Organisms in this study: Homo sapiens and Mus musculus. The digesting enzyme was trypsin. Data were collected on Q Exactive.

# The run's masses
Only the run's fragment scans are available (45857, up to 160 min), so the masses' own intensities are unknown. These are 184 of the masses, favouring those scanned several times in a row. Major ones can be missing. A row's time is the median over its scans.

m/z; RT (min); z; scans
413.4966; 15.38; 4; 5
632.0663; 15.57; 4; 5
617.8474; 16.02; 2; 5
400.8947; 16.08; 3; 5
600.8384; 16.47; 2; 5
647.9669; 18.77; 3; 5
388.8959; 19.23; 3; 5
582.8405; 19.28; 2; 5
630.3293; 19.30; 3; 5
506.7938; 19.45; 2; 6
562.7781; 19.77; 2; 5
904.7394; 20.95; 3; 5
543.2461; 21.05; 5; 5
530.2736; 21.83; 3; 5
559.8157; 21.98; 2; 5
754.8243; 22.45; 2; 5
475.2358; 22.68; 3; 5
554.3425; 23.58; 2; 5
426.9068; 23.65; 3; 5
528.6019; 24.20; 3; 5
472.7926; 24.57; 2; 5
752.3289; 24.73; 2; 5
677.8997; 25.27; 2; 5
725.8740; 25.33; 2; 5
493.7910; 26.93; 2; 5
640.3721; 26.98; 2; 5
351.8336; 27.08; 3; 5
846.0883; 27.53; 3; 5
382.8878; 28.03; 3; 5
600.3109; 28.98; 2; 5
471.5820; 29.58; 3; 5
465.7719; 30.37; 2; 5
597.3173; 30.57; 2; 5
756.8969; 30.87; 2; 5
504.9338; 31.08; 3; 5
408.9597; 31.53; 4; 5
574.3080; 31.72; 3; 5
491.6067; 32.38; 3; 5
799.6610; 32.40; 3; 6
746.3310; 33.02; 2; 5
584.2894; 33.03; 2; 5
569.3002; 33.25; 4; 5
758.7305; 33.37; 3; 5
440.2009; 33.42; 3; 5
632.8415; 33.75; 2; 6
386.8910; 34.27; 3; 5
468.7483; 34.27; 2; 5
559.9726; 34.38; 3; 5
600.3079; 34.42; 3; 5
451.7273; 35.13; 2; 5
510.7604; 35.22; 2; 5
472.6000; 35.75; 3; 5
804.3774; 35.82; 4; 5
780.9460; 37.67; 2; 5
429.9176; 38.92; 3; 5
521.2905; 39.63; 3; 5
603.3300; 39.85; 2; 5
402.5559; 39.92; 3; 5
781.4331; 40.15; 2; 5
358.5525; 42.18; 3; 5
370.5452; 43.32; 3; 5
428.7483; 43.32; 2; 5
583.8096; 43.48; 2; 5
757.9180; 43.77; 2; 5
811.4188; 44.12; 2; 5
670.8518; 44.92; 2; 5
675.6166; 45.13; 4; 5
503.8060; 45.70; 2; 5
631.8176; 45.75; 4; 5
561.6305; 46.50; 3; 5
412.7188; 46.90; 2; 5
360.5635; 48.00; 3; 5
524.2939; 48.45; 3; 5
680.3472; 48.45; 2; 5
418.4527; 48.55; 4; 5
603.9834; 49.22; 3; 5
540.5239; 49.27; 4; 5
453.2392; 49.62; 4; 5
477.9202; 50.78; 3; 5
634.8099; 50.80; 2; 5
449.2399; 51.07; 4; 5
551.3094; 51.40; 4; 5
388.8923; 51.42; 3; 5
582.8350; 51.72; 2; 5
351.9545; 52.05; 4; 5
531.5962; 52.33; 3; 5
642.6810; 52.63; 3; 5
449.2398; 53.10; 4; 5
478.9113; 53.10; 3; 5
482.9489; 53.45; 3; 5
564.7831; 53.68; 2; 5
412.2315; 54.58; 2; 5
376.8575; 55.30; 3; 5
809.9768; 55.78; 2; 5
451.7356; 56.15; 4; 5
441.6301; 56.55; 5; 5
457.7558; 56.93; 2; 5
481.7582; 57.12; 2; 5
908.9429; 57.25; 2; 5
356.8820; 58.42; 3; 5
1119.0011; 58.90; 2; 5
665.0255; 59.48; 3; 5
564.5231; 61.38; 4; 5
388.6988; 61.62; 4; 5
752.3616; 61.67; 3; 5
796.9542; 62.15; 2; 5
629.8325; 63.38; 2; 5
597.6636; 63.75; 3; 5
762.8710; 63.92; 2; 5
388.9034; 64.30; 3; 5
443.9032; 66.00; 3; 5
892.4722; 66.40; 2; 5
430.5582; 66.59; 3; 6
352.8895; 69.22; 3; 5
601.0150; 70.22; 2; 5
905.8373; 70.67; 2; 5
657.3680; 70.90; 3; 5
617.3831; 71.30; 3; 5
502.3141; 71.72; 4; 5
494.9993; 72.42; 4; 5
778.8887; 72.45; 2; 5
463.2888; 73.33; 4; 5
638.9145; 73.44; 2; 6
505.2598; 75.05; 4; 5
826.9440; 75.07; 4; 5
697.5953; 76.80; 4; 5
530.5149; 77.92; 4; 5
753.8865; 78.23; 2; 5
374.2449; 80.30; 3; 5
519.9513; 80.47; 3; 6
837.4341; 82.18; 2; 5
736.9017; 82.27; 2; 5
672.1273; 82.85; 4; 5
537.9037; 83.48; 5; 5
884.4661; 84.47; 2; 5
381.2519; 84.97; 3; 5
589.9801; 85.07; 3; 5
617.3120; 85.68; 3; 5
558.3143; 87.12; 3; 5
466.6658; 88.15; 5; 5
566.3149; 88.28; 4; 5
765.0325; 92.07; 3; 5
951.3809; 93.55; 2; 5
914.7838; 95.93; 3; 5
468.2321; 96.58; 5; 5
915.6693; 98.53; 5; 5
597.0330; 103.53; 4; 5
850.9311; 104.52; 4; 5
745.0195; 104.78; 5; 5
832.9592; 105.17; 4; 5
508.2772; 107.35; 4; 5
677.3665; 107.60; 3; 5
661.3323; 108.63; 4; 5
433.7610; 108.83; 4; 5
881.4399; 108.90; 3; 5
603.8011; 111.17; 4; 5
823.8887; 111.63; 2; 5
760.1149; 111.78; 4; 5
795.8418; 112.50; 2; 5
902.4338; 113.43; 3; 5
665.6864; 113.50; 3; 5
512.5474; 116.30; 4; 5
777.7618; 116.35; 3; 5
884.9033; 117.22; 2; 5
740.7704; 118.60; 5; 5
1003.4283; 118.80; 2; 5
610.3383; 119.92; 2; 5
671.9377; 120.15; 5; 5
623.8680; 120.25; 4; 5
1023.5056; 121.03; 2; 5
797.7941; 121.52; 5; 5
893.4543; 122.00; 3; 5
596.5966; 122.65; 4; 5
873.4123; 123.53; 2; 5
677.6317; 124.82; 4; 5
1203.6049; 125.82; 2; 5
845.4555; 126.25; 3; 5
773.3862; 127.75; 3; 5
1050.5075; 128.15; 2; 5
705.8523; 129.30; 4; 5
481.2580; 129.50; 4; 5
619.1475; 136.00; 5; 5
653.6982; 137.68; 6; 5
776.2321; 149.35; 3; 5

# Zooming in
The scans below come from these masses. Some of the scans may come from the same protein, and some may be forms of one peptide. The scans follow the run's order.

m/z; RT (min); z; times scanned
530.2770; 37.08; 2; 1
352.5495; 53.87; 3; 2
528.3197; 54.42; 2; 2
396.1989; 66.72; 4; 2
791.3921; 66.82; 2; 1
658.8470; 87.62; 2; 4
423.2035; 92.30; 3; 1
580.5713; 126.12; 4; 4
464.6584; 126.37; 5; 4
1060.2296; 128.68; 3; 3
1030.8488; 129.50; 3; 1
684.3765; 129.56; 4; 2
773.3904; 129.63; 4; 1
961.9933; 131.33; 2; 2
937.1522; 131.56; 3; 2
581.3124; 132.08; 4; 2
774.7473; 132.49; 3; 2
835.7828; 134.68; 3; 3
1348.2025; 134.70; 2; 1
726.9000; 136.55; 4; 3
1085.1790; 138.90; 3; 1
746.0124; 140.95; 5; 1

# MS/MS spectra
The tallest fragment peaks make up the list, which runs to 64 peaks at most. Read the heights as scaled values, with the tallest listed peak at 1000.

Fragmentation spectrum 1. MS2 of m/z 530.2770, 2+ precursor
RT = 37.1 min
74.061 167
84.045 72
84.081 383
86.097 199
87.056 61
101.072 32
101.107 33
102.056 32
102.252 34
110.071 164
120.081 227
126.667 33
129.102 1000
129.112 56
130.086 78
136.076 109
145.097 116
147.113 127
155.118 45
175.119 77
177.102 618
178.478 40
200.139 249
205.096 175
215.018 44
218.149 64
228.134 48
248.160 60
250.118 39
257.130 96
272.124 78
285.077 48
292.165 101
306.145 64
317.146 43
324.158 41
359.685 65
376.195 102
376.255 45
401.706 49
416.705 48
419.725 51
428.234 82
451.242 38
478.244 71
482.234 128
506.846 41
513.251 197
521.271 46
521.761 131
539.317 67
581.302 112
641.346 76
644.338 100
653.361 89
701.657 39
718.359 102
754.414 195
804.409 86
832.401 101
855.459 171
Interpretation: GFTTNYKTK (0.99)
From: Mitochondrial tRNA methylthiotransferase CDK5RAP1 (CDK5RAP1, Q96SZ6)
Assignments:
147.113 y1 +K
248.160 y2 +T
376.255 y3 +K
539.317 y4 +Y
653.361 y5 +N
754.414 y6 +T
855.459 y7 +T
428.234 y7^2+
205.096 b2 +GF
306.145 b3 +T
129.102 y1-H2O
130.086 y1-NH3
177.102 a2
521.271 p-H2O^2+
521.761 p-NH3^2+
317.146 int(TTN)
74.061 imm T
84.081 imm K-NH3
87.056 imm N
101.107 imm K
120.081 imm F
136.076 imm Y
Probable second peptide in the scan: TAKAEAIVYKHGSGR (3+), giving y1 175.119, y4 376.195, y5 513.251, y6 641.346, y7 804.409

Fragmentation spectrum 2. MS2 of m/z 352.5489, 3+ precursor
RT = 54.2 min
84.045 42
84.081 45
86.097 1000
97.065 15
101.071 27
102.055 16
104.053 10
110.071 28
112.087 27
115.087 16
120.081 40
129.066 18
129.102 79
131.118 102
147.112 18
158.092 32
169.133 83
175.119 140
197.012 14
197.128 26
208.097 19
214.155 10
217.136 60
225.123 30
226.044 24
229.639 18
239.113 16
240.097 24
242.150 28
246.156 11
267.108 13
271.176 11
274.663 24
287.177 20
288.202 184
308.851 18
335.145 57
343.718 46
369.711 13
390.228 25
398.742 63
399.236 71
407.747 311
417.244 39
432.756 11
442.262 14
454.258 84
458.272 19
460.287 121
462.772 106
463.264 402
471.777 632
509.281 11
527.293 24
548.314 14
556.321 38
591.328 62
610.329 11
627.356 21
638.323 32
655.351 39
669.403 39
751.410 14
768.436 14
Interpretation: LQQLRELR (0.99)
From: NADH dehydrogenase [ubiquinone] 1 beta subcomplex subunit 6 (NDUFB6, O95139)
Assignments:
175.119 y1 +R
288.202 y2 +L
417.244 y3 +E
287.177 y4^2+ +R
343.718 y5^2+ +L
407.747 y6^2+ +Q
471.777 y7^2+ +Q
242.150 b2 +LQ
768.436 b6
158.092 y1-NH3
271.176 y2-NH3
399.236 y3-H2O
556.321 y4-NH3
669.403 y5-NH3
398.742 y6-H2O^2+
462.772 y7-H2O^2+
463.264 y7-NH3^2+
225.123 b2-NH3
751.410 b6-NH3
214.155 a2
527.293 int(QLRE)
84.045 imm E-H2O
86.097 imm L/I
101.071 imm Q
102.055 imm E
112.087 imm R-NH3

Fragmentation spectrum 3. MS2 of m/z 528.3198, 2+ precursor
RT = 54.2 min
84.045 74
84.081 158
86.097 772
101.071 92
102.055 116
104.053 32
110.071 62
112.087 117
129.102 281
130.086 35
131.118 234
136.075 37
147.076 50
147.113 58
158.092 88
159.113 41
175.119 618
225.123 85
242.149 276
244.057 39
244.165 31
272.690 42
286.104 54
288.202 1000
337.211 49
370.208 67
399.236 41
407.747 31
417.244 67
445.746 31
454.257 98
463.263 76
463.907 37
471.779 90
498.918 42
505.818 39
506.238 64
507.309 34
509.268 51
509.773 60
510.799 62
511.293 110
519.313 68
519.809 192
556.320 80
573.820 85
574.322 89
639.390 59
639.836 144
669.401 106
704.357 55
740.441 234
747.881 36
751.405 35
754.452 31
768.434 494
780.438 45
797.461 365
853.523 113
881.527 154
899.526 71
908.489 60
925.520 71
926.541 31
Same neutral mass as scan 2, in a different charge state and at about the same time. The peaks in common include scan 2's b2, b6, y1, y2, y3, y6^2+ and y7^2+.
Interpretation: LQQLRELR (0.98)
From: NADH dehydrogenase [ubiquinone] 1 beta subcomplex subunit 6 (NDUFB6, O95139)
Assignments:
175.119 y1 +R
288.202 y2 +L
417.244 y3 +E
407.747 y6^2+ +QLR
471.779 y7^2+ +Q
242.149 b2 +LQ
370.208 b3 +Q
639.390 b5 +LR
768.434 b6 +E
158.092 y1-NH3
399.236 y3-H2O
556.320 y4-NH3
669.401 y5-NH3
797.461 y6-NH3
925.520 y7-NH3
463.263 y7-NH3^2+
225.123 b2-NH3
751.405 b6-NH3
740.441 a6
519.313 p-H2O^2+
519.809 p-NH3^2+
84.045 imm E-H2O
86.097 imm L/I
101.071 imm Q
102.055 imm E
112.087 imm R-NH3

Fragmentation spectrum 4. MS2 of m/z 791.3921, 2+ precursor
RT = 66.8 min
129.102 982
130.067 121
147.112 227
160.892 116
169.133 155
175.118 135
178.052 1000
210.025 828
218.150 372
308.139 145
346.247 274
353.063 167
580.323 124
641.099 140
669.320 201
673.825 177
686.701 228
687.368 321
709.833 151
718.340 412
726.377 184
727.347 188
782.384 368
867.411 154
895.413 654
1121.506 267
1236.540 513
Interpretation: MAFRYPEPEDKAK (0.99)
From: NAD-dependent malic enzyme, mitochondrial (ME2, P23368)
Assignments:
147.112 y1 +K
218.150 y2 +A
346.247 y3 +K
687.368 y6 +PED
669.320 b5
895.413 b7 +PE
1121.506 b9 +PE
1236.540 b10 +D
718.340 b12^2+ +KA
129.102 y1-H2O
709.833 b12-NH3^2+
782.384 p-H2O^2+

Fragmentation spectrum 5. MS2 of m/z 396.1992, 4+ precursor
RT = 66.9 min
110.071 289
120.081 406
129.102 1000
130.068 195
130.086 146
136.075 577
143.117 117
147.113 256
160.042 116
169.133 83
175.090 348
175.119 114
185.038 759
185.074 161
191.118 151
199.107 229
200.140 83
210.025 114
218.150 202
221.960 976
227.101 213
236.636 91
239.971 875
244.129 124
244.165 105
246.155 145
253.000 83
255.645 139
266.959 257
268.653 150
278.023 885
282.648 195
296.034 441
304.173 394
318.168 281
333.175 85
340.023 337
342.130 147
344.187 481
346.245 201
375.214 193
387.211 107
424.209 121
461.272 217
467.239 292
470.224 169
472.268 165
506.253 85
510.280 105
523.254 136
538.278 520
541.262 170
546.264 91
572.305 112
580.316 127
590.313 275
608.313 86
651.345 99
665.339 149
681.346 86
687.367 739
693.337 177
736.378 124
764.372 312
Same neutral mass as scan 4, at another charge and at about the same time. The peaks in common include that scan's y1, y2, y3 and y6.
Interpretation: MAFRYPEPEDKAK (0.99)
From: NAD-dependent malic enzyme, mitochondrial (ME2, P23368)
Assignments:
147.113 y1 +K
218.150 y2 +A
346.245 y3 +K
461.272 y4 +D
590.313 y5 +E
687.367 y6 +P
344.187 y6^2+
506.253 b4
129.102 y1-H2O
130.086 y1-NH3
200.140 y2-H2O
572.305 y5-H2O
681.346 y11-H2O^2+
185.074 b2-H2O
175.090 a2
342.130 int(PED)
375.214 int(AFR)
467.239 int(FRY)
470.224 int(PEDK)
538.278 int(AFRY)
541.262 int(PEDKA)
546.264 int(RYPE)
120.081 imm F
136.075 imm Y

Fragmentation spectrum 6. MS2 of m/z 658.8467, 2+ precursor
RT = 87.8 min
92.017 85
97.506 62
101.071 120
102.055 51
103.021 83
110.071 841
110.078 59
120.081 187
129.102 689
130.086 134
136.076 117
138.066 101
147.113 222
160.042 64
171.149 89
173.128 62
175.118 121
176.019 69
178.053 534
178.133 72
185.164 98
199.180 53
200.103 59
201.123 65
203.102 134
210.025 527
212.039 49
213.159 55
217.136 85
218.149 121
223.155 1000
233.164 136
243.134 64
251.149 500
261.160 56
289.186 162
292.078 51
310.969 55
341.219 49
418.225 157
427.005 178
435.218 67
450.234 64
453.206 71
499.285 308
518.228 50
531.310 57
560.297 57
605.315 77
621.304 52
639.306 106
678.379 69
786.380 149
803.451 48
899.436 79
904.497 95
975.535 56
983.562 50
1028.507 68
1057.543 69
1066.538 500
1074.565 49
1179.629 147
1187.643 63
Interpretation: HISDSVFLEAAK (0.99)
From: NAD-dependent malic enzyme, mitochondrial (ME2, P23368)
Assignments:
147.113 y1 +K
218.149 y2 +A
289.186 y3 +A
418.225 y4 +E
531.310 y5 +L
678.379 y6 +F
1066.538 y10
1179.629 y11 +I
251.149 b2 +HI
453.206 b4 +SD
639.306 b6 +SV
786.380 b7 +F
450.234 b8^2+ +L
1028.507 b9 +E
129.102 y1-H2O
130.086 y1-NH3
201.123 y2-NH3
621.304 b6-H2O
223.155 a2
233.164 int(FL-CO)
243.134 int(LE)
261.160 int(FL)
102.055 imm E
110.071 imm H
120.081 imm F

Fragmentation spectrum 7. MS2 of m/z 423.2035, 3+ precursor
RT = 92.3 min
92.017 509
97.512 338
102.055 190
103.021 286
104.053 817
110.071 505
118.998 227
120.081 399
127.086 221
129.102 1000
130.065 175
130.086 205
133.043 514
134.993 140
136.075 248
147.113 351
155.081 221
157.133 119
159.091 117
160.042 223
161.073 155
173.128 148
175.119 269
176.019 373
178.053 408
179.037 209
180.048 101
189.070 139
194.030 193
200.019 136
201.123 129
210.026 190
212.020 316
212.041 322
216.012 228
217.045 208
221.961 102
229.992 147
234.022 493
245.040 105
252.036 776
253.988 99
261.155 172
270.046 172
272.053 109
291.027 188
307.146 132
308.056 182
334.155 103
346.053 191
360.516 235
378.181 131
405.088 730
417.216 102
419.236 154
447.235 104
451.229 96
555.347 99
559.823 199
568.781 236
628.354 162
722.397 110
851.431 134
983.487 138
Interpretation: MGPMEKFWNK (0.99)
From: NADH dehydrogenase [ubiquinone] 1 beta subcomplex subunit 6 (NDUFB6, O95139)
Assignments:
147.113 y1 +K
261.155 y2 +N
447.235 y3 +W
722.397 y5 +KF
851.431 y6 +E
360.516 y8^3+ +PM
568.781 y9^2+ +G
189.070 b2 +MG
129.102 y1-H2O
130.086 y1-NH3
417.216 y6-H2O^2+
161.073 a2
102.055 imm E
104.053 imm M
120.081 imm F
159.091 imm W

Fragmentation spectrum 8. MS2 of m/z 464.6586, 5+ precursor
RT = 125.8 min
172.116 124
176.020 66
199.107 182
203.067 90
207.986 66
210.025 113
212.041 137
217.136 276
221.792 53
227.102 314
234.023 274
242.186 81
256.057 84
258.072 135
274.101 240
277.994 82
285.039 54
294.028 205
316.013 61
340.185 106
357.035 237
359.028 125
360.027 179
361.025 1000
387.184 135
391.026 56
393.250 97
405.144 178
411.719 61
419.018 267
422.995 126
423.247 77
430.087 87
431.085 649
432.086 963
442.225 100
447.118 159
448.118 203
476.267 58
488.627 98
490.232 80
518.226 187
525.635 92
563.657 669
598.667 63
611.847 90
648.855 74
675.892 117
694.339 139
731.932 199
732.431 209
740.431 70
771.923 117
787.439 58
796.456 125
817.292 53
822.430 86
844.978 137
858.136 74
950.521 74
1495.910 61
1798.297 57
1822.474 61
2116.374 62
Interpretation: MISDAIPELKASIKKGEDFVK (0.90)
From: Malate dehydrogenase, mitochondrial (MDH2, P40926)
Assignments:
393.250 y3 +FVK
694.339 y6 +GED
822.430 y7 +K
411.719 y7^2+
950.521 y8 +K
731.932 y13^2+
796.456 y14^2+ +E
844.978 y15^2+ +P
563.657 y15^3+
518.226 b5
787.439 y14-H2O^2+
217.136 a2
490.232 a5
732.431 y13^2+ 13C

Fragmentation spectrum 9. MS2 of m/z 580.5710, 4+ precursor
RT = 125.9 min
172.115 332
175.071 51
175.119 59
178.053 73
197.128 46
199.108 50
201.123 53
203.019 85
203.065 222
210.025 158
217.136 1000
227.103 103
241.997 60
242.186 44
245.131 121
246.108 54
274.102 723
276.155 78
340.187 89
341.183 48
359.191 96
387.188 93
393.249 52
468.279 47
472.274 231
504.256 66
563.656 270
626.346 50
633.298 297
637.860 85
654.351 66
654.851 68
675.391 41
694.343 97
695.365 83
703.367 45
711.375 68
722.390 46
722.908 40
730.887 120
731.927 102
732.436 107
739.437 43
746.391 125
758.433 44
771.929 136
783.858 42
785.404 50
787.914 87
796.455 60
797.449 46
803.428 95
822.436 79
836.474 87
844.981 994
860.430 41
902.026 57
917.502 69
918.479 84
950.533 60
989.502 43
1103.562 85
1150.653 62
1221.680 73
Same neutral mass as scan 8, at another charge and at about the same time. The peaks in common include that scan's y3, y6, y7, y8, y13^2+, y14^2+, y15^2+ and y15^3+.
Interpretation: MISDAIPELKASIKKGEDFVK (0.99)
From: Malate dehydrogenase, mitochondrial (MDH2, P40926)
Assignments:
393.249 y3 +FVK
197.128 y3^2+
694.343 y6 +GED
822.436 y7 +K
950.533 y8 +K
1150.653 y10 +SI
1221.680 y11 +A
675.391 y12^2+ +K
731.927 y13^2+ +L
796.455 y14^2+ +E
844.981 y15^2+ +P
563.656 y15^3+
245.131 b2 +MI
836.474 y15-NH3^2+
217.136 a2
274.102 int(SDA)
340.187 int(IPE)
387.188 int(ISDA)
468.279 int(PELK)
626.346 int(PELKAS)

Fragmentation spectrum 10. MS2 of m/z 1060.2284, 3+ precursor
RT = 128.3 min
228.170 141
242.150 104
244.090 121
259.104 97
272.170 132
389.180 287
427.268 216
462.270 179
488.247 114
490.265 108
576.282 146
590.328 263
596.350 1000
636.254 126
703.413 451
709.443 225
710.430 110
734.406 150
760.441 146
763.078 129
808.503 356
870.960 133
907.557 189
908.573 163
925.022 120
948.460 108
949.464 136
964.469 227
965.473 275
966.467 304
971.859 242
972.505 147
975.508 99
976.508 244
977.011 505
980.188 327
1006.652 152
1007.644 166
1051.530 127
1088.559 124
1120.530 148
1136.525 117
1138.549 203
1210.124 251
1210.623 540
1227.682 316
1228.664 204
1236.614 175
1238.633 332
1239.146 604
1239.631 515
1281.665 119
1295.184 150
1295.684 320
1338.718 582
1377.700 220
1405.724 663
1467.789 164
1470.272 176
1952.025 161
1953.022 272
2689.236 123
Interpretation: AAVKGYLGPEQLPDC[Carbamidomethyl]LKGC[Carbamidomethyl]DVVVIPAGVPR (0.90)
From: Malate dehydrogenase, mitochondrial (MDH2, P40926)
Assignments:
272.170 y2 +PR
596.350 y6
709.443 y7 +I
808.503 y8 +V
907.557 y9 +V
1006.652 y10 +V
1338.718 y13 +GC[Carbamidomethyl]D
1952.025 y18
976.508 y18^2+
1210.124 y22^2+
1238.633 y23^2+ +G
1295.184 y24^2+ +L
242.150 b3 +AAV
427.268 b5 +KG
590.328 b6 +Y
703.413 b7 +L
760.441 b8 +G
1227.682 b12
1088.559 y20-NH3^2+
1210.623 b12-NH3
228.170 int(VK)
462.270 int(KGYL)
977.011 y18^2+ 13C
1295.684 y24^2+ 13C
1953.022 y18 13C

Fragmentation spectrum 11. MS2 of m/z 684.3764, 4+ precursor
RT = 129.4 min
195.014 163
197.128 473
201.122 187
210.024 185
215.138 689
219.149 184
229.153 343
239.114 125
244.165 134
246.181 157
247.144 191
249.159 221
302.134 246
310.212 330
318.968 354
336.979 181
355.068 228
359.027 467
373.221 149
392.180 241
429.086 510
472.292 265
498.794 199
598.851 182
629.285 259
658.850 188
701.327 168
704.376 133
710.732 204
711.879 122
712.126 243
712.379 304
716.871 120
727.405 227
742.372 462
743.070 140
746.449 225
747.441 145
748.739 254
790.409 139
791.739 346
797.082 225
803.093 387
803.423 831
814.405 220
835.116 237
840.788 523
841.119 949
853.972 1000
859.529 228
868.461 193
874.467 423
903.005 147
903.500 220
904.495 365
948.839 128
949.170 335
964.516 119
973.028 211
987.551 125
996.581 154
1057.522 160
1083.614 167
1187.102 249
Interpretation: LTLYDIAHTPGVAADLSHIETKAAVK (0.99)
From: Malate dehydrogenase, mitochondrial (MDH2, P40926)
Assignments:
246.181 y2 +VK
746.449 y7
859.529 y8 +I
996.581 y9 +H
498.794 y9^2+
1083.614 y10 +S
598.851 y11^2+ +L
727.405 y14^2+ +AAD
853.972 y17^2+ +PGV
904.495 y18^2+ +T
973.028 y19^2+ +H
748.739 y22^3+ +DIA
803.093 y23^3+ +Y
840.788 y24^3+ +L
874.467 y25^3+ +T
215.138 b2 +LT
712.379 b14^2+
229.153 y2-NH3
964.516 y19-NH3^2+
197.128 b2-H2O
310.212 b3-H2O
392.180 int(LYD)
803.423 y23^3+ 13C
841.119 y24^3+ 13C

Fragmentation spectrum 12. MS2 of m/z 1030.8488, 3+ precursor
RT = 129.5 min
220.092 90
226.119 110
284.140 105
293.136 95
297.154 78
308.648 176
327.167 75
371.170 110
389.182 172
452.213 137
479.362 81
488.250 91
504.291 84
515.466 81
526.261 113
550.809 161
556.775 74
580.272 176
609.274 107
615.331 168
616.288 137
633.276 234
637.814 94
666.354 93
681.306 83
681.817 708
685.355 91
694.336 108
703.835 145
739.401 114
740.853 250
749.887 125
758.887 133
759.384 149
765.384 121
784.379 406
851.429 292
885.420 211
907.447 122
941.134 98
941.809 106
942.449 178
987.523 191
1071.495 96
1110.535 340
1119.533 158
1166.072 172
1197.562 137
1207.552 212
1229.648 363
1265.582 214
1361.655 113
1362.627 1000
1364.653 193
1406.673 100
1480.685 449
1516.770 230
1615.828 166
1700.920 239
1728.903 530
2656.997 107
Interpretation: SRIFPGDTILETGEVIPPMKEFPDQHH (0.90)
From: NADH dehydrogenase [ubiquinone] 1 beta subcomplex subunit 6 (NDUFB6, O95139)
Assignments:
293.136 y2 +HH
633.276 y5 +PDQ
1265.582 y10
1362.627 y11 +P
681.817 y11^2+
504.291 b4
987.523 b9
550.809 b10^2+ +L
1229.648 b11 +E
615.331 b11^2+
1516.770 b14 +TGE
758.887 b14^2+
1615.828 b15 +V
1728.903 b16 +I
685.355 b13-H2O^2+
749.887 b14-H2O^2+
1700.920 a16
759.384 b14^2+ 13C

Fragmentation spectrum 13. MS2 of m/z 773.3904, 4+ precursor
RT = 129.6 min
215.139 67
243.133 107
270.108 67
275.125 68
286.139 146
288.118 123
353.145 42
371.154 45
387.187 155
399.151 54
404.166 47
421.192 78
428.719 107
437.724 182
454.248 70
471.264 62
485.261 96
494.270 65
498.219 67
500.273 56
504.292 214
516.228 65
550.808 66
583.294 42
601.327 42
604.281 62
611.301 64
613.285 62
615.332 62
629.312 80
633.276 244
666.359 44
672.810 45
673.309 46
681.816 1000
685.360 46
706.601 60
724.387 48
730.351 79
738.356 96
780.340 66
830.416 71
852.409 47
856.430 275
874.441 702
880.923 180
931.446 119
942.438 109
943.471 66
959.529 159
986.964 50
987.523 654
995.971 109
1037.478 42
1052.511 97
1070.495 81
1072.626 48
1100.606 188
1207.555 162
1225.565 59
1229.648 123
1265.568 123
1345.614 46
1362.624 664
The same neutral mass as scan 12, in a different charge state and at about the same time. The peaks in common include that scan's b9, b10^2+, b11, b11^2+, y5, y10, y11 and y11^2+.
Interpretation: SRIFPGDTILETGEVIPPMKEFPDQHH (0.99)
From: NADH dehydrogenase [ubiquinone] 1 beta subcomplex subunit 6 (NDUFB6, O95139)
Assignments:
421.192 y3 +QHH
633.276 y5 +PD
780.340 y6 +F
1037.478 y8 +KE
1265.568 y10 +PM
1362.624 y11 +P
681.816 y11^2+
738.356 y12^2+ +I
852.409 y14^2+ +EV
880.923 y15^2+ +G
931.446 y16^2+ +T
995.971 y17^2+ +E
1052.511 y18^2+ +L
504.292 b4
874.441 b8
437.724 b8^2+
987.523 b9 +I
494.270 b9^2+
1100.606 b10 +L
550.808 b10^2+
1229.648 b11 +E
615.332 b11^2+
275.125 y2-H2O
404.166 y3-NH3
672.810 y11-H2O^2+
673.309 y11-NH3^2+
986.964 y17-H2O^2+
856.430 b8-H2O
428.719 b8-H2O^2+
485.261 b9-H2O^2+
685.360 b13-H2O^2+
959.529 a9
215.139 int(TI)
243.133 int(LE)
270.108 int(PGD)
286.139 int(GEV)
288.118 int(ETG)
371.154 int(PGDT)
387.187 int(GDTI)
454.248 int(PPMK)
583.294 int(PPMKE)

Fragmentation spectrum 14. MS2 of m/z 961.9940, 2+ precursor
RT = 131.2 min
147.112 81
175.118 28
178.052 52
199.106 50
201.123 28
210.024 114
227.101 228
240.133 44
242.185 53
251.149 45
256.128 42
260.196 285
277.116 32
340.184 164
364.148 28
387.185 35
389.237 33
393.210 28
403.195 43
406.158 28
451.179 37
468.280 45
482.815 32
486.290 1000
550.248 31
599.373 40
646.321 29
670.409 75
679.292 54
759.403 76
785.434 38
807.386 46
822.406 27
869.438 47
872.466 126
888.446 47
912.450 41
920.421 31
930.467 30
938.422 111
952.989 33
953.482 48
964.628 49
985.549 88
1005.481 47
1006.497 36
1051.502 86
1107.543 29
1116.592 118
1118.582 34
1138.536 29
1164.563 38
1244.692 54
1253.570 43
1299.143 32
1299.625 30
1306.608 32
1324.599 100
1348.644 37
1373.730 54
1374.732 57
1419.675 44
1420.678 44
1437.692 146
Interpretation: VSSFEEKMISDAIPELK (0.99)
From: Malate dehydrogenase, mitochondrial (MDH2, P40926)
Assignments:
147.112 y1 +K
260.196 y2 +L
389.237 y3 +E
486.290 y4 +P
599.373 y5 +I
670.409 y6 +A
785.434 y7 +D
872.466 y8 +S
985.549 y9 +I
1116.592 y10 +M
1244.692 y11 +K
1373.730 y12 +E
912.450 y16^2+
550.248 b5
679.292 b6 +E
807.386 b7 +K
938.422 b8 +M
1051.502 b9 +I
1138.536 b10 +S
1253.570 b11 +D
1324.599 b12 +A
1437.692 b13 +I
242.185 y2-H2O
468.280 y4-H2O
256.128 b3-H2O
403.195 b4-H2O
920.421 b8-H2O
1419.675 b13-H2O
952.989 p-H2O^2+
953.482 p-NH3^2+
199.106 int(PE-CO)
201.123 int(IS)
227.101 int(PE)
277.116 int(FE)
340.184 int(IPE)
364.148 int(SFE)
387.185 int(EEK)
406.158 int(FEE)
451.179 int(SSFE)
1374.732 y12 13C
1420.678 b13-H2O 13C

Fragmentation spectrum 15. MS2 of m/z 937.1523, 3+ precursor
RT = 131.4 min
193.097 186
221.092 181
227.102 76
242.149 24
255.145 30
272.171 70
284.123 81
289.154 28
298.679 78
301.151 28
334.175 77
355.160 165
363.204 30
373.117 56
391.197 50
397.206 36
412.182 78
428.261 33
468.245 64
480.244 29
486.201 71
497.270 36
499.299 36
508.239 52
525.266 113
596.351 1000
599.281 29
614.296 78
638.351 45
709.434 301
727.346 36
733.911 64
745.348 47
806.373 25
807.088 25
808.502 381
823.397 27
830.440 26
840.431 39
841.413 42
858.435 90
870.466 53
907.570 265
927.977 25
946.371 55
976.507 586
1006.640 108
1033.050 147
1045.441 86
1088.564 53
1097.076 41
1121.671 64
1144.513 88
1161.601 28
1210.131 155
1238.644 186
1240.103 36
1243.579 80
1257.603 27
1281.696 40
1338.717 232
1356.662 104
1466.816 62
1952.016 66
Relative to scan 10, this peptide measures about 369.23 Da lighter. The peaks in common include that scan's y8, y9, y10, y13, y18, y18^2+, y22^2+ and y23^2+. Shifted by that mass: scan 10's b7 to 334.175 (b3 here), b12 to 858.435 (b8 here).
Interpretation: GYLGPEQLPDC[Carbamidomethyl]LKGC[Carbamidomethyl]DVVVIPAGVPR (0.99)
From: Malate dehydrogenase, mitochondrial (MDH2, P40926)
Assignments:
272.171 y2 +PR
428.261 y4 +GV
499.299 y5 +A
596.351 y6 +P
298.679 y6^2+
709.434 y7 +I
808.502 y8 +V
907.570 y9 +V
1006.640 y10 +V
1121.671 y11 +D
1281.696 y12 +C[Carbamidomethyl]
1338.717 y13 +G
1466.816 y14 +K
733.911 y14^2+
870.466 y16^2+ +C[Carbamidomethyl]L
927.977 y17^2+ +D
1952.016 y18 +P
976.507 y18^2+
1033.050 y19^2+ +L
1097.076 y20^2+ +Q
1161.601 y21^2+ +E
1210.131 y22^2+ +P
1238.644 y23^2+ +G
221.092 b2 +GY
334.175 b3 +L
391.197 b4 +G
745.348 b7 +PEQ
858.435 b8 +L
255.145 y2-NH3
1088.564 y20-NH3^2+
599.281 b6-H2O
727.346 b7-H2O
840.431 b8-H2O
841.413 b8-NH3
193.097 a2
363.204 a4
830.440 a8
227.102 int(PE)
242.149 int(QL)
284.123 int(GPE)
355.160 int(PEQ)
373.117 int(PDC[Carbamidomethyl])
397.206 int(LGPE)
412.182 int(GPEQ)
468.245 int(PEQL)
486.201 int(LPDC[Carbamidomethyl])
614.296 int(PDC[Carbamidomethyl]LK)

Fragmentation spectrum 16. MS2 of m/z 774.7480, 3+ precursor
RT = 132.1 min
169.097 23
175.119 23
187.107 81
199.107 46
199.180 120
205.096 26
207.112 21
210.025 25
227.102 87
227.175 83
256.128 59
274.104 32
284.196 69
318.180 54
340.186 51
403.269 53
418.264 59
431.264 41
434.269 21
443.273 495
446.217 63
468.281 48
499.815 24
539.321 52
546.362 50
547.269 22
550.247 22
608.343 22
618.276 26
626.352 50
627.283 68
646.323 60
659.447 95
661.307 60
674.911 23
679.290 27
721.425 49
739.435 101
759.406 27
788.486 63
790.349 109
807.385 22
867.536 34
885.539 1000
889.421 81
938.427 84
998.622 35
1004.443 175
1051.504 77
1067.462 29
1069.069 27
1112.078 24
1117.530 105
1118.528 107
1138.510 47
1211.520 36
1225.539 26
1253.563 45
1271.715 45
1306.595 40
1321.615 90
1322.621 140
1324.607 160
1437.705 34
Relative to scan 14, the neutral mass is about 399.25 Da heavier. The peaks in common include that scan's b5, b6, b7, b8, b9, b11, b12 and b13. Shifted by that mass: that scan's y1 to 546.362 (y5 here), y2 to 659.447 (y6 here), y3 to 788.486 (y7 here), y4 to 885.539 (y8 here), y5 to 998.622 (y9 here).
Interpretation: VSSFEEKMISDAIPELKASIK (0.99)
From: Malate dehydrogenase, mitochondrial (MDH2, P40926)
Assignments:
418.264 y4
546.362 y5 +K
659.447 y6 +L
788.486 y7 +E
885.539 y8 +P
443.273 y8^2+
998.622 y9 +I
499.815 y9^2+
1271.715 y12 +SDA
1112.078 y20^2+
187.107 b2 +VS
550.247 b5 +SFE
679.290 b6 +E
807.385 b7 +K
938.427 b8 +M
1051.504 b9 +I
1253.563 b11 +SD
627.283 b11^2+
1324.607 b12 +A
1437.705 b13 +I
867.536 y8-H2O
434.269 y8-H2O^2+
169.097 b2-H2O
256.128 b3-H2O
618.276 b11-H2O^2+
1306.595 b12-H2O
199.107 int(PE-CO)
227.102 int(PE)
274.104 int(SDA)
340.186 int(IPE)
468.281 int(PELK)
539.321 int(PELKA)
626.352 int(PELKAS)

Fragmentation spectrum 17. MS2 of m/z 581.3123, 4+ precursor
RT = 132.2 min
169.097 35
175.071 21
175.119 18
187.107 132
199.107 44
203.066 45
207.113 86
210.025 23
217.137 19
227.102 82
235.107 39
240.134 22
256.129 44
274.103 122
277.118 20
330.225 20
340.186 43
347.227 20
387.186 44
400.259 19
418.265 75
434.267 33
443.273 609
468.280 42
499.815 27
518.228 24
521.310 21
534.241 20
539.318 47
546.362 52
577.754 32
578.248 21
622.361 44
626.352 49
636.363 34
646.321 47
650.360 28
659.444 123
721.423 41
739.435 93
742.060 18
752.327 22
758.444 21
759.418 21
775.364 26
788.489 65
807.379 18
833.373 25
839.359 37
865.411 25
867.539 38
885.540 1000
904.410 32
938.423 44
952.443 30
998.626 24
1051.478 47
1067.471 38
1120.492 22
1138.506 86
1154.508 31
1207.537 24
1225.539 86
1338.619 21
The same neutral mass as scan 16, in a different charge state and at about the same time. Shared peaks include that scan's y4, y5, y6, y7, y8, y8^2+, y9 and y9^2+.
Interpretation: VSSFEEKMISDAIPELKASIK (0.99)
From: Malate dehydrogenase, mitochondrial (MDH2, P40926)
Assignments:
347.227 y3 +SIK
418.265 y4 +A
546.362 y5 +K
659.444 y6 +L
330.225 y6^2+
788.489 y7 +E
885.540 y8 +P
443.273 y8^2+
998.626 y9 +I
499.815 y9^2+
636.363 y12^2+ +SDA
187.107 b2 +VS
807.379 b7
938.423 b8 +M
400.259 y4-H2O
434.267 y8-H2O^2+
169.097 b2-H2O
256.129 b3-H2O
175.071 int(SS)
199.107 int(PE-CO)
203.066 int(SD)
207.113 int(SF-CO)
227.102 int(PE)
235.107 int(SF)
274.103 int(SDA)
277.118 int(FE)
340.186 int(IPE)
387.186 int(EEK)
468.280 int(PELK)
518.228 int(EEKM)
539.318 int(PELKA)
626.352 int(PELKAS)

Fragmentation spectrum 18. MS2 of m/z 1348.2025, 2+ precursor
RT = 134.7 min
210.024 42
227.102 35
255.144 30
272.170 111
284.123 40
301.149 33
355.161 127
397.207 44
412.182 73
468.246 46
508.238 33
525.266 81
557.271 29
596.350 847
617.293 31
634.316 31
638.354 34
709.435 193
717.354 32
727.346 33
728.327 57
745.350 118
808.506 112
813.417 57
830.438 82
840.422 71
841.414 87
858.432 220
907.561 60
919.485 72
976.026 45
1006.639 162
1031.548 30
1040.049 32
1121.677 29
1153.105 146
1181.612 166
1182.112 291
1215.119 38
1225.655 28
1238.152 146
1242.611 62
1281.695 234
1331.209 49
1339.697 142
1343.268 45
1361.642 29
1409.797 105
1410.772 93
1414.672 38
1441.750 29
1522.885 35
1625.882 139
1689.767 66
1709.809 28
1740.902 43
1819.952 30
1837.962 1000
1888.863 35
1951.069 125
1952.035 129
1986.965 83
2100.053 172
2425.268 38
Against scan 15, this peptide measures about 114.04 Da lighter. Recurring here: scan 15's b8, y2, y6, y7, y8, y9, y10 and y11. Moved by the same mass, divided by the ion's charge: that scan's y18 to 1837.962, y18^2+ to 919.485, y19^2+ to 976.026, y20^2+ to 1040.049, y22^2+ to 1153.105.
Interpretation: GYLGPEQLPDCLKGCDVVVIPAGVPR (0.99)
From: Malate dehydrogenase, mitochondrial (MDH2, P40926)
Assignments:
272.170 y2 +PR
596.350 y6
709.435 y7 +I
808.506 y8 +V
907.561 y9 +V
1006.639 y10 +V
1121.677 y11 +D
1281.695 y13 +GC
1409.797 y14 +K
1522.885 y15 +L
1625.882 y16 +C
1740.902 y17 +D
1837.962 y18 +P
919.485 y18^2+
1951.069 y19 +L
976.026 y19^2+
1040.049 y20^2+ +Q
1153.105 y22^2+ +PE
1181.612 y23^2+ +G
1238.152 y24^2+ +L
617.293 b6
745.350 b7 +Q
858.432 b8 +L
1689.767 b16
1986.965 b19 +VVV
2100.053 b20 +I
255.144 y2-NH3
1819.952 y18-H2O
1031.548 y20-NH3^2+
727.346 b7-H2O
728.327 b7-NH3
840.422 b8-H2O
841.414 b8-NH3
717.354 a7
830.438 a8
1339.697 p-NH3^2+
227.102 int(PE)
284.123 int(GPE)
355.161 int(PEQ)
397.207 int(LGPE)
412.182 int(GPEQ)
468.246 int(PEQL)
557.271 int(PDCLK)
1182.112 y23^2+ 13C

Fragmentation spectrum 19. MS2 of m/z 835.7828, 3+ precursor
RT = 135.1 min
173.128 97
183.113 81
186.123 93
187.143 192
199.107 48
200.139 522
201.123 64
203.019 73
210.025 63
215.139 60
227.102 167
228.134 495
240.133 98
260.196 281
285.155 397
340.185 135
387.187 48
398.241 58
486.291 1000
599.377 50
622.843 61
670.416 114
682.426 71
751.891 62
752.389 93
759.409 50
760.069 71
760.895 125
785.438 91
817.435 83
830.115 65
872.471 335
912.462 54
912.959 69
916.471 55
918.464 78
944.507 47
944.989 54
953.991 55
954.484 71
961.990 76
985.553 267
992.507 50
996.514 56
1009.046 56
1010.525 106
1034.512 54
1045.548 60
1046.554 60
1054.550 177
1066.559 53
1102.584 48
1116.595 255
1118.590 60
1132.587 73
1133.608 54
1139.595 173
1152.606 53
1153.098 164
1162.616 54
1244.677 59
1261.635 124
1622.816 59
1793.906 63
Relative to scan 14, this peptide measures about 582.35 Da heavier. Recurring here: that scan's y5, y6, y7, y8, y9, y10, y11 and y16^2+. Moved by the same mass: scan 14's b5 to 1132.587 (b11 here), b6 to 1261.635 (b12 here).
Interpretation: NLGIGKVSSFEEKMISDAIPELK (0.99)
From: Malate dehydrogenase, mitochondrial (MDH2, P40926)
Assignments:
260.196 y2 +LK
486.291 y4 +PE
599.377 y5 +I
670.416 y6 +A
785.438 y7 +D
872.471 y8 +S
985.553 y9 +I
1116.595 y10 +M
1244.677 y11 +K
622.843 y11^2+
751.891 y13^2+ +EE
912.462 y16^2+ +SSF
961.990 y17^2+ +V
1054.550 y19^2+ +GK
1139.595 y21^2+ +GI
760.069 y21^3+
228.134 b2 +NL
285.155 b3 +G
398.241 b4 +I
682.426 b7 +GKV
1132.587 b11
1261.635 b12 +E
760.895 b14^2+ +KM
817.435 b15^2+ +I
918.464 b17^2+ +SD
953.991 b18^2+ +A
1010.525 b19^2+ +I
1045.548 y19-H2O^2+
1102.584 y20-NH3^2+
752.389 b14-NH3^2+
944.989 b18-H2O^2+
200.139 a2
830.115 p-NH3^3+
173.128 int(IS-CO)
183.113 int(IS-H2O)
186.123 int(GK)
199.107 int(PE-CO)
201.123 int(IS)
227.102 int(PE)
340.185 int(IPE)
387.187 int(EEK)
912.959 y16^2+ 13C
954.484 b18^2+ 13C

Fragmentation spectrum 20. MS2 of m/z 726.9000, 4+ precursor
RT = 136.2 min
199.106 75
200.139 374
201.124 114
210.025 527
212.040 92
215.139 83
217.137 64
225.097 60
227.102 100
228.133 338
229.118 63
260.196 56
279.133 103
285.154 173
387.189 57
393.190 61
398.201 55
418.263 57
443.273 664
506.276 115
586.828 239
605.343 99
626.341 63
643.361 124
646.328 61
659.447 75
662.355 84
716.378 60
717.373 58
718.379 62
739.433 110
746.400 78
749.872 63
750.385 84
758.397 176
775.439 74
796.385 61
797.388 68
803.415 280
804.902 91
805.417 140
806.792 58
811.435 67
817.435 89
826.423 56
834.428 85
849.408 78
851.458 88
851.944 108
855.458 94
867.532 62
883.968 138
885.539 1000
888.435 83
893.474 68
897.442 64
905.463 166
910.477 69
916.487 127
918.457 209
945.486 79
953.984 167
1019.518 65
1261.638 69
Against scan 19, the neutral mass is about 399.24 Da heavier. Recurring here: that scan's b2, b3, b12, b15^2+, b17^2+, b18^2+ and y2. Shifted by that mass: scan 19's y4 to 885.539 (y8 here).
Interpretation: NLGIGKVSSFEEKMISDAIPELKASIK (0.90)
From: Malate dehydrogenase, mitochondrial (MDH2, P40926)
Assignments:
260.196 y2 +IK
418.263 y4 +AS
659.447 y6 +LK
885.539 y8 +PE
443.273 y8^2+
228.133 b2 +NL
285.154 b3 +G
1261.638 b12
817.435 b15^2+ +KMI
918.457 b17^2+ +SD
953.984 b18^2+ +A
201.124 y4-NH3^2+
867.532 y8-H2O
851.944 b16-H2O^2+
200.139 a2
199.106 int(PE-CO)
227.102 int(PE)
387.189 int(EEK)

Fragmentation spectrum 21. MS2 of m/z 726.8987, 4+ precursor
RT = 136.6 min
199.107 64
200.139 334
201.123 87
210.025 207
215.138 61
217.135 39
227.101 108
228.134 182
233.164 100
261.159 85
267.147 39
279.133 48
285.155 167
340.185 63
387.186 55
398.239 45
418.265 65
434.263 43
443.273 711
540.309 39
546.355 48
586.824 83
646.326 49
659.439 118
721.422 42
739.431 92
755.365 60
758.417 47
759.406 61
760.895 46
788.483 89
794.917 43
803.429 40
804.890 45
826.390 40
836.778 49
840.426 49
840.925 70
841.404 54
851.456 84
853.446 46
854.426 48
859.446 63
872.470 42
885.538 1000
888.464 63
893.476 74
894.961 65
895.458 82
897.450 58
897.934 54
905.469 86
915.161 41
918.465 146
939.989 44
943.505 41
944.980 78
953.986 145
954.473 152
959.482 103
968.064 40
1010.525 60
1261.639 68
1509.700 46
Same precursor as scan 20 and at about the same time. Shared peaks include that scan's b3, b12, b17^2+, b18^2+, y4, y6, y8 and y8^2+.
Interpretation: NLGIGKVSSFEEKMISDAIPELKASIK (0.99)
From: Malate dehydrogenase, mitochondrial (MDH2, P40926)
Assignments:
418.265 y4
546.355 y5 +K
659.439 y6 +L
788.483 y7 +E
885.538 y8 +P
443.273 y8^2+
758.417 y14^2+
228.134 b2 +NL
285.155 b3 +G
398.239 b4 +I
1261.639 b12
760.895 b14^2+ +KM
918.465 b17^2+ +ISD
953.986 b18^2+ +A
1010.525 b19^2+ +I
853.446 b24^3+
201.123 y4-NH3^2+
434.263 y8-H2O^2+
267.147 b3-H2O
944.980 b18-H2O^2+
200.139 a2
199.107 int(PE-CO)
227.101 int(PE)
340.185 int(IPE)
387.186 int(EEK)

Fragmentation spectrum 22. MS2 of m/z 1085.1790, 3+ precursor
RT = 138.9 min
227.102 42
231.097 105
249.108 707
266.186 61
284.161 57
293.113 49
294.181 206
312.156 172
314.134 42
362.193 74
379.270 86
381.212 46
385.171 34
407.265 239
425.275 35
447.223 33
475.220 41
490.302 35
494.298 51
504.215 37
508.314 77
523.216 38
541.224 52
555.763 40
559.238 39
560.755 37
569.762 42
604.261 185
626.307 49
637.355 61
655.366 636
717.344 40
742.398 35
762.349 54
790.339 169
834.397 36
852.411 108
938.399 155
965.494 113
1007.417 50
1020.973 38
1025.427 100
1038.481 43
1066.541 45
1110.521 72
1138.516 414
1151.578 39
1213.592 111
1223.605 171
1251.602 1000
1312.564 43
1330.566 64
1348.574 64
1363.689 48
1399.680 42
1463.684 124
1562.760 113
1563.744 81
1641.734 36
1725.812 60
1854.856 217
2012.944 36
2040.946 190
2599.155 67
Interpretation: TWRSEYDSLLPDVYEWPESASSPPVITE (0.90)
From: NAD-dependent malic enzyme, mitochondrial (ME2, P23368)
Assignments:
249.108 y2 +TE
362.193 y3 +I
655.366 y6 +PPV
742.398 y7 +S
1213.592 y12
1399.680 y13 +W
938.399 b7
1025.427 b8 +S
1138.516 b9 +L
569.762 b9^2+
1251.602 b10 +L
626.307 b10^2+
1463.684 b12 +PD
1562.760 b13 +V
1725.812 b14 +Y
1854.856 b15 +E
2040.946 b16 +W
1020.973 b16^2+
2599.155 b22
231.097 y2-H2O
637.355 y6-H2O
1007.417 b8-H2O
504.215 b8-H2O^2+
560.755 b9-H2O^2+
1110.521 a9
1223.605 a10
2012.944 a16
227.102 int(PE)
293.113 int(EY)
294.181 int(PPV)
312.156 int(PDV)
314.134 int(PES)
381.212 int(SPPV)
385.171 int(PESA)
407.265 int(PPVI)
475.220 int(PDVY)
508.314 int(PPVIT)
559.238 int(PESASS)
604.261 int(PDVYE)
790.339 int(PDVYEW)

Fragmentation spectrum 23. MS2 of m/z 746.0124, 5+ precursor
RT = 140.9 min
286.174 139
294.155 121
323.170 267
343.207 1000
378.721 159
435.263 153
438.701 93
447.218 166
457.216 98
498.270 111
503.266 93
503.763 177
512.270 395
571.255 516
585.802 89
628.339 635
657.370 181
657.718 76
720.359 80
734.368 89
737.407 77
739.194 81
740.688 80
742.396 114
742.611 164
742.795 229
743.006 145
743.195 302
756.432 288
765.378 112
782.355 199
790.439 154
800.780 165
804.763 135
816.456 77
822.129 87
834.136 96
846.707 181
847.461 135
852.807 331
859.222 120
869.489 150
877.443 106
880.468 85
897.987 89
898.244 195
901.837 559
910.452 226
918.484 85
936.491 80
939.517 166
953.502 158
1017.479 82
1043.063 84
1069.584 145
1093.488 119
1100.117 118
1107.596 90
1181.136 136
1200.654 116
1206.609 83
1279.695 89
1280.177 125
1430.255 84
Interpretation: HGVYNPNKIFGVTTLDIVRANTFVAELKGLDPAR (0.90)
From: Malate dehydrogenase, mitochondrial (MDH2, P40926)
Assignments:
343.207 y3 +PAR
628.339 y6 +GLD
756.432 y7 +K
378.721 y7^2+
435.263 y8^2+ +L
1069.584 y10 +AE
657.370 y18^3+
1043.063 y19^2+ +D
1200.654 y22^2+ +TTL
800.780 y22^3+
852.807 y24^3+ +GV
901.837 y25^3+ +F
939.517 y26^3+ +I
294.155 b3 +HGV
457.216 b4 +Y
571.255 b5 +N
782.355 b7 +PN
910.452 b8 +K
512.270 b9^2+ +I
585.802 b10^2+ +F
1279.695 b23^2+
447.218 b8-NH3^2+
503.266 b9-H2O^2+
503.763 b9-NH3^2+
742.396 p-H2O^5+
742.611 p-NH3^5+

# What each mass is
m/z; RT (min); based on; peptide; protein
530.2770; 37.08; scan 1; GFTTNYKTK; CDK5RAP1
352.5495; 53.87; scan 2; LQQLRELR; NDUFB6
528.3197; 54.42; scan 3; LQQLRELR; NDUFB6
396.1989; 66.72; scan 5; MAFRYPEPEDKAK; ME2
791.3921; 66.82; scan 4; MAFRYPEPEDKAK; ME2
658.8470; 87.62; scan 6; HISDSVFLEAAK; ME2
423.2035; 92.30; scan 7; MGPMEKFWNK; NDUFB6
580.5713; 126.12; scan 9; MISDAIPELKASIKKGEDFVK; MDH2
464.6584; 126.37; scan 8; MISDAIPELKASIKKGEDFVK; MDH2
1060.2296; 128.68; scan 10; AAVKGYLGPEQLPDC[Carbamidomethyl]LKGC[Carbamidomethyl]DVVVIPAGVPR; MDH2
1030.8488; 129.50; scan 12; SRIFPGDTILETGEVIPPMKEFPDQHH; NDUFB6
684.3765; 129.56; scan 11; LTLYDIAHTPGVAADLSHIETKAAVK; MDH2
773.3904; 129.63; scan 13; SRIFPGDTILETGEVIPPMKEFPDQHH; NDUFB6
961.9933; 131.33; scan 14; VSSFEEKMISDAIPELK; MDH2
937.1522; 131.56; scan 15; GYLGPEQLPDC[Carbamidomethyl]LKGC[Carbamidomethyl]DVVVIPAGVPR; MDH2
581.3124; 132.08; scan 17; VSSFEEKMISDAIPELKASIK; MDH2
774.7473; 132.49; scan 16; VSSFEEKMISDAIPELKASIK; MDH2
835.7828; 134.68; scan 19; NLGIGKVSSFEEKMISDAIPELK; MDH2
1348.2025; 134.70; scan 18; GYLGPEQLPDCLKGCDVVVIPAGVPR; MDH2
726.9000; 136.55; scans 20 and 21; NLGIGKVSSFEEKMISDAIPELKASIK; MDH2
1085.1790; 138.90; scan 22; TWRSEYDSLLPDVYEWPESASSPPVITE; ME2
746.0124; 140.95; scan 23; HGVYNPNKIFGVTTLDIVRANTFVAELKGLDPAR; MDH2

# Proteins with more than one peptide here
- Scans 2, 3, 7, 12 and 13: 3 peptides of NADH dehydrogenase [ubiquinone] 1 beta subcomplex subunit 6 (NDUFB6, O95139). These scans cover residues 12-19, 40-49 and 102-128 of its 128 residues.
- Scans 4, 5, 6 and 22: 3 peptides of NAD-dependent malic enzyme, mitochondrial (ME2, P23368). These scans cover residues 485-496, 539-551 and 557-584 of its 584 residues.
- Scans 8, 9, 10, 11, 14, 15, 16, 17, 18, 19, 20, 21 and 23: 9 peptides of Malate dehydrogenase, mitochondrial (MDH2, P40926). These scans cover residues 53-104, 158-191 and 302-335 of its 338 residues.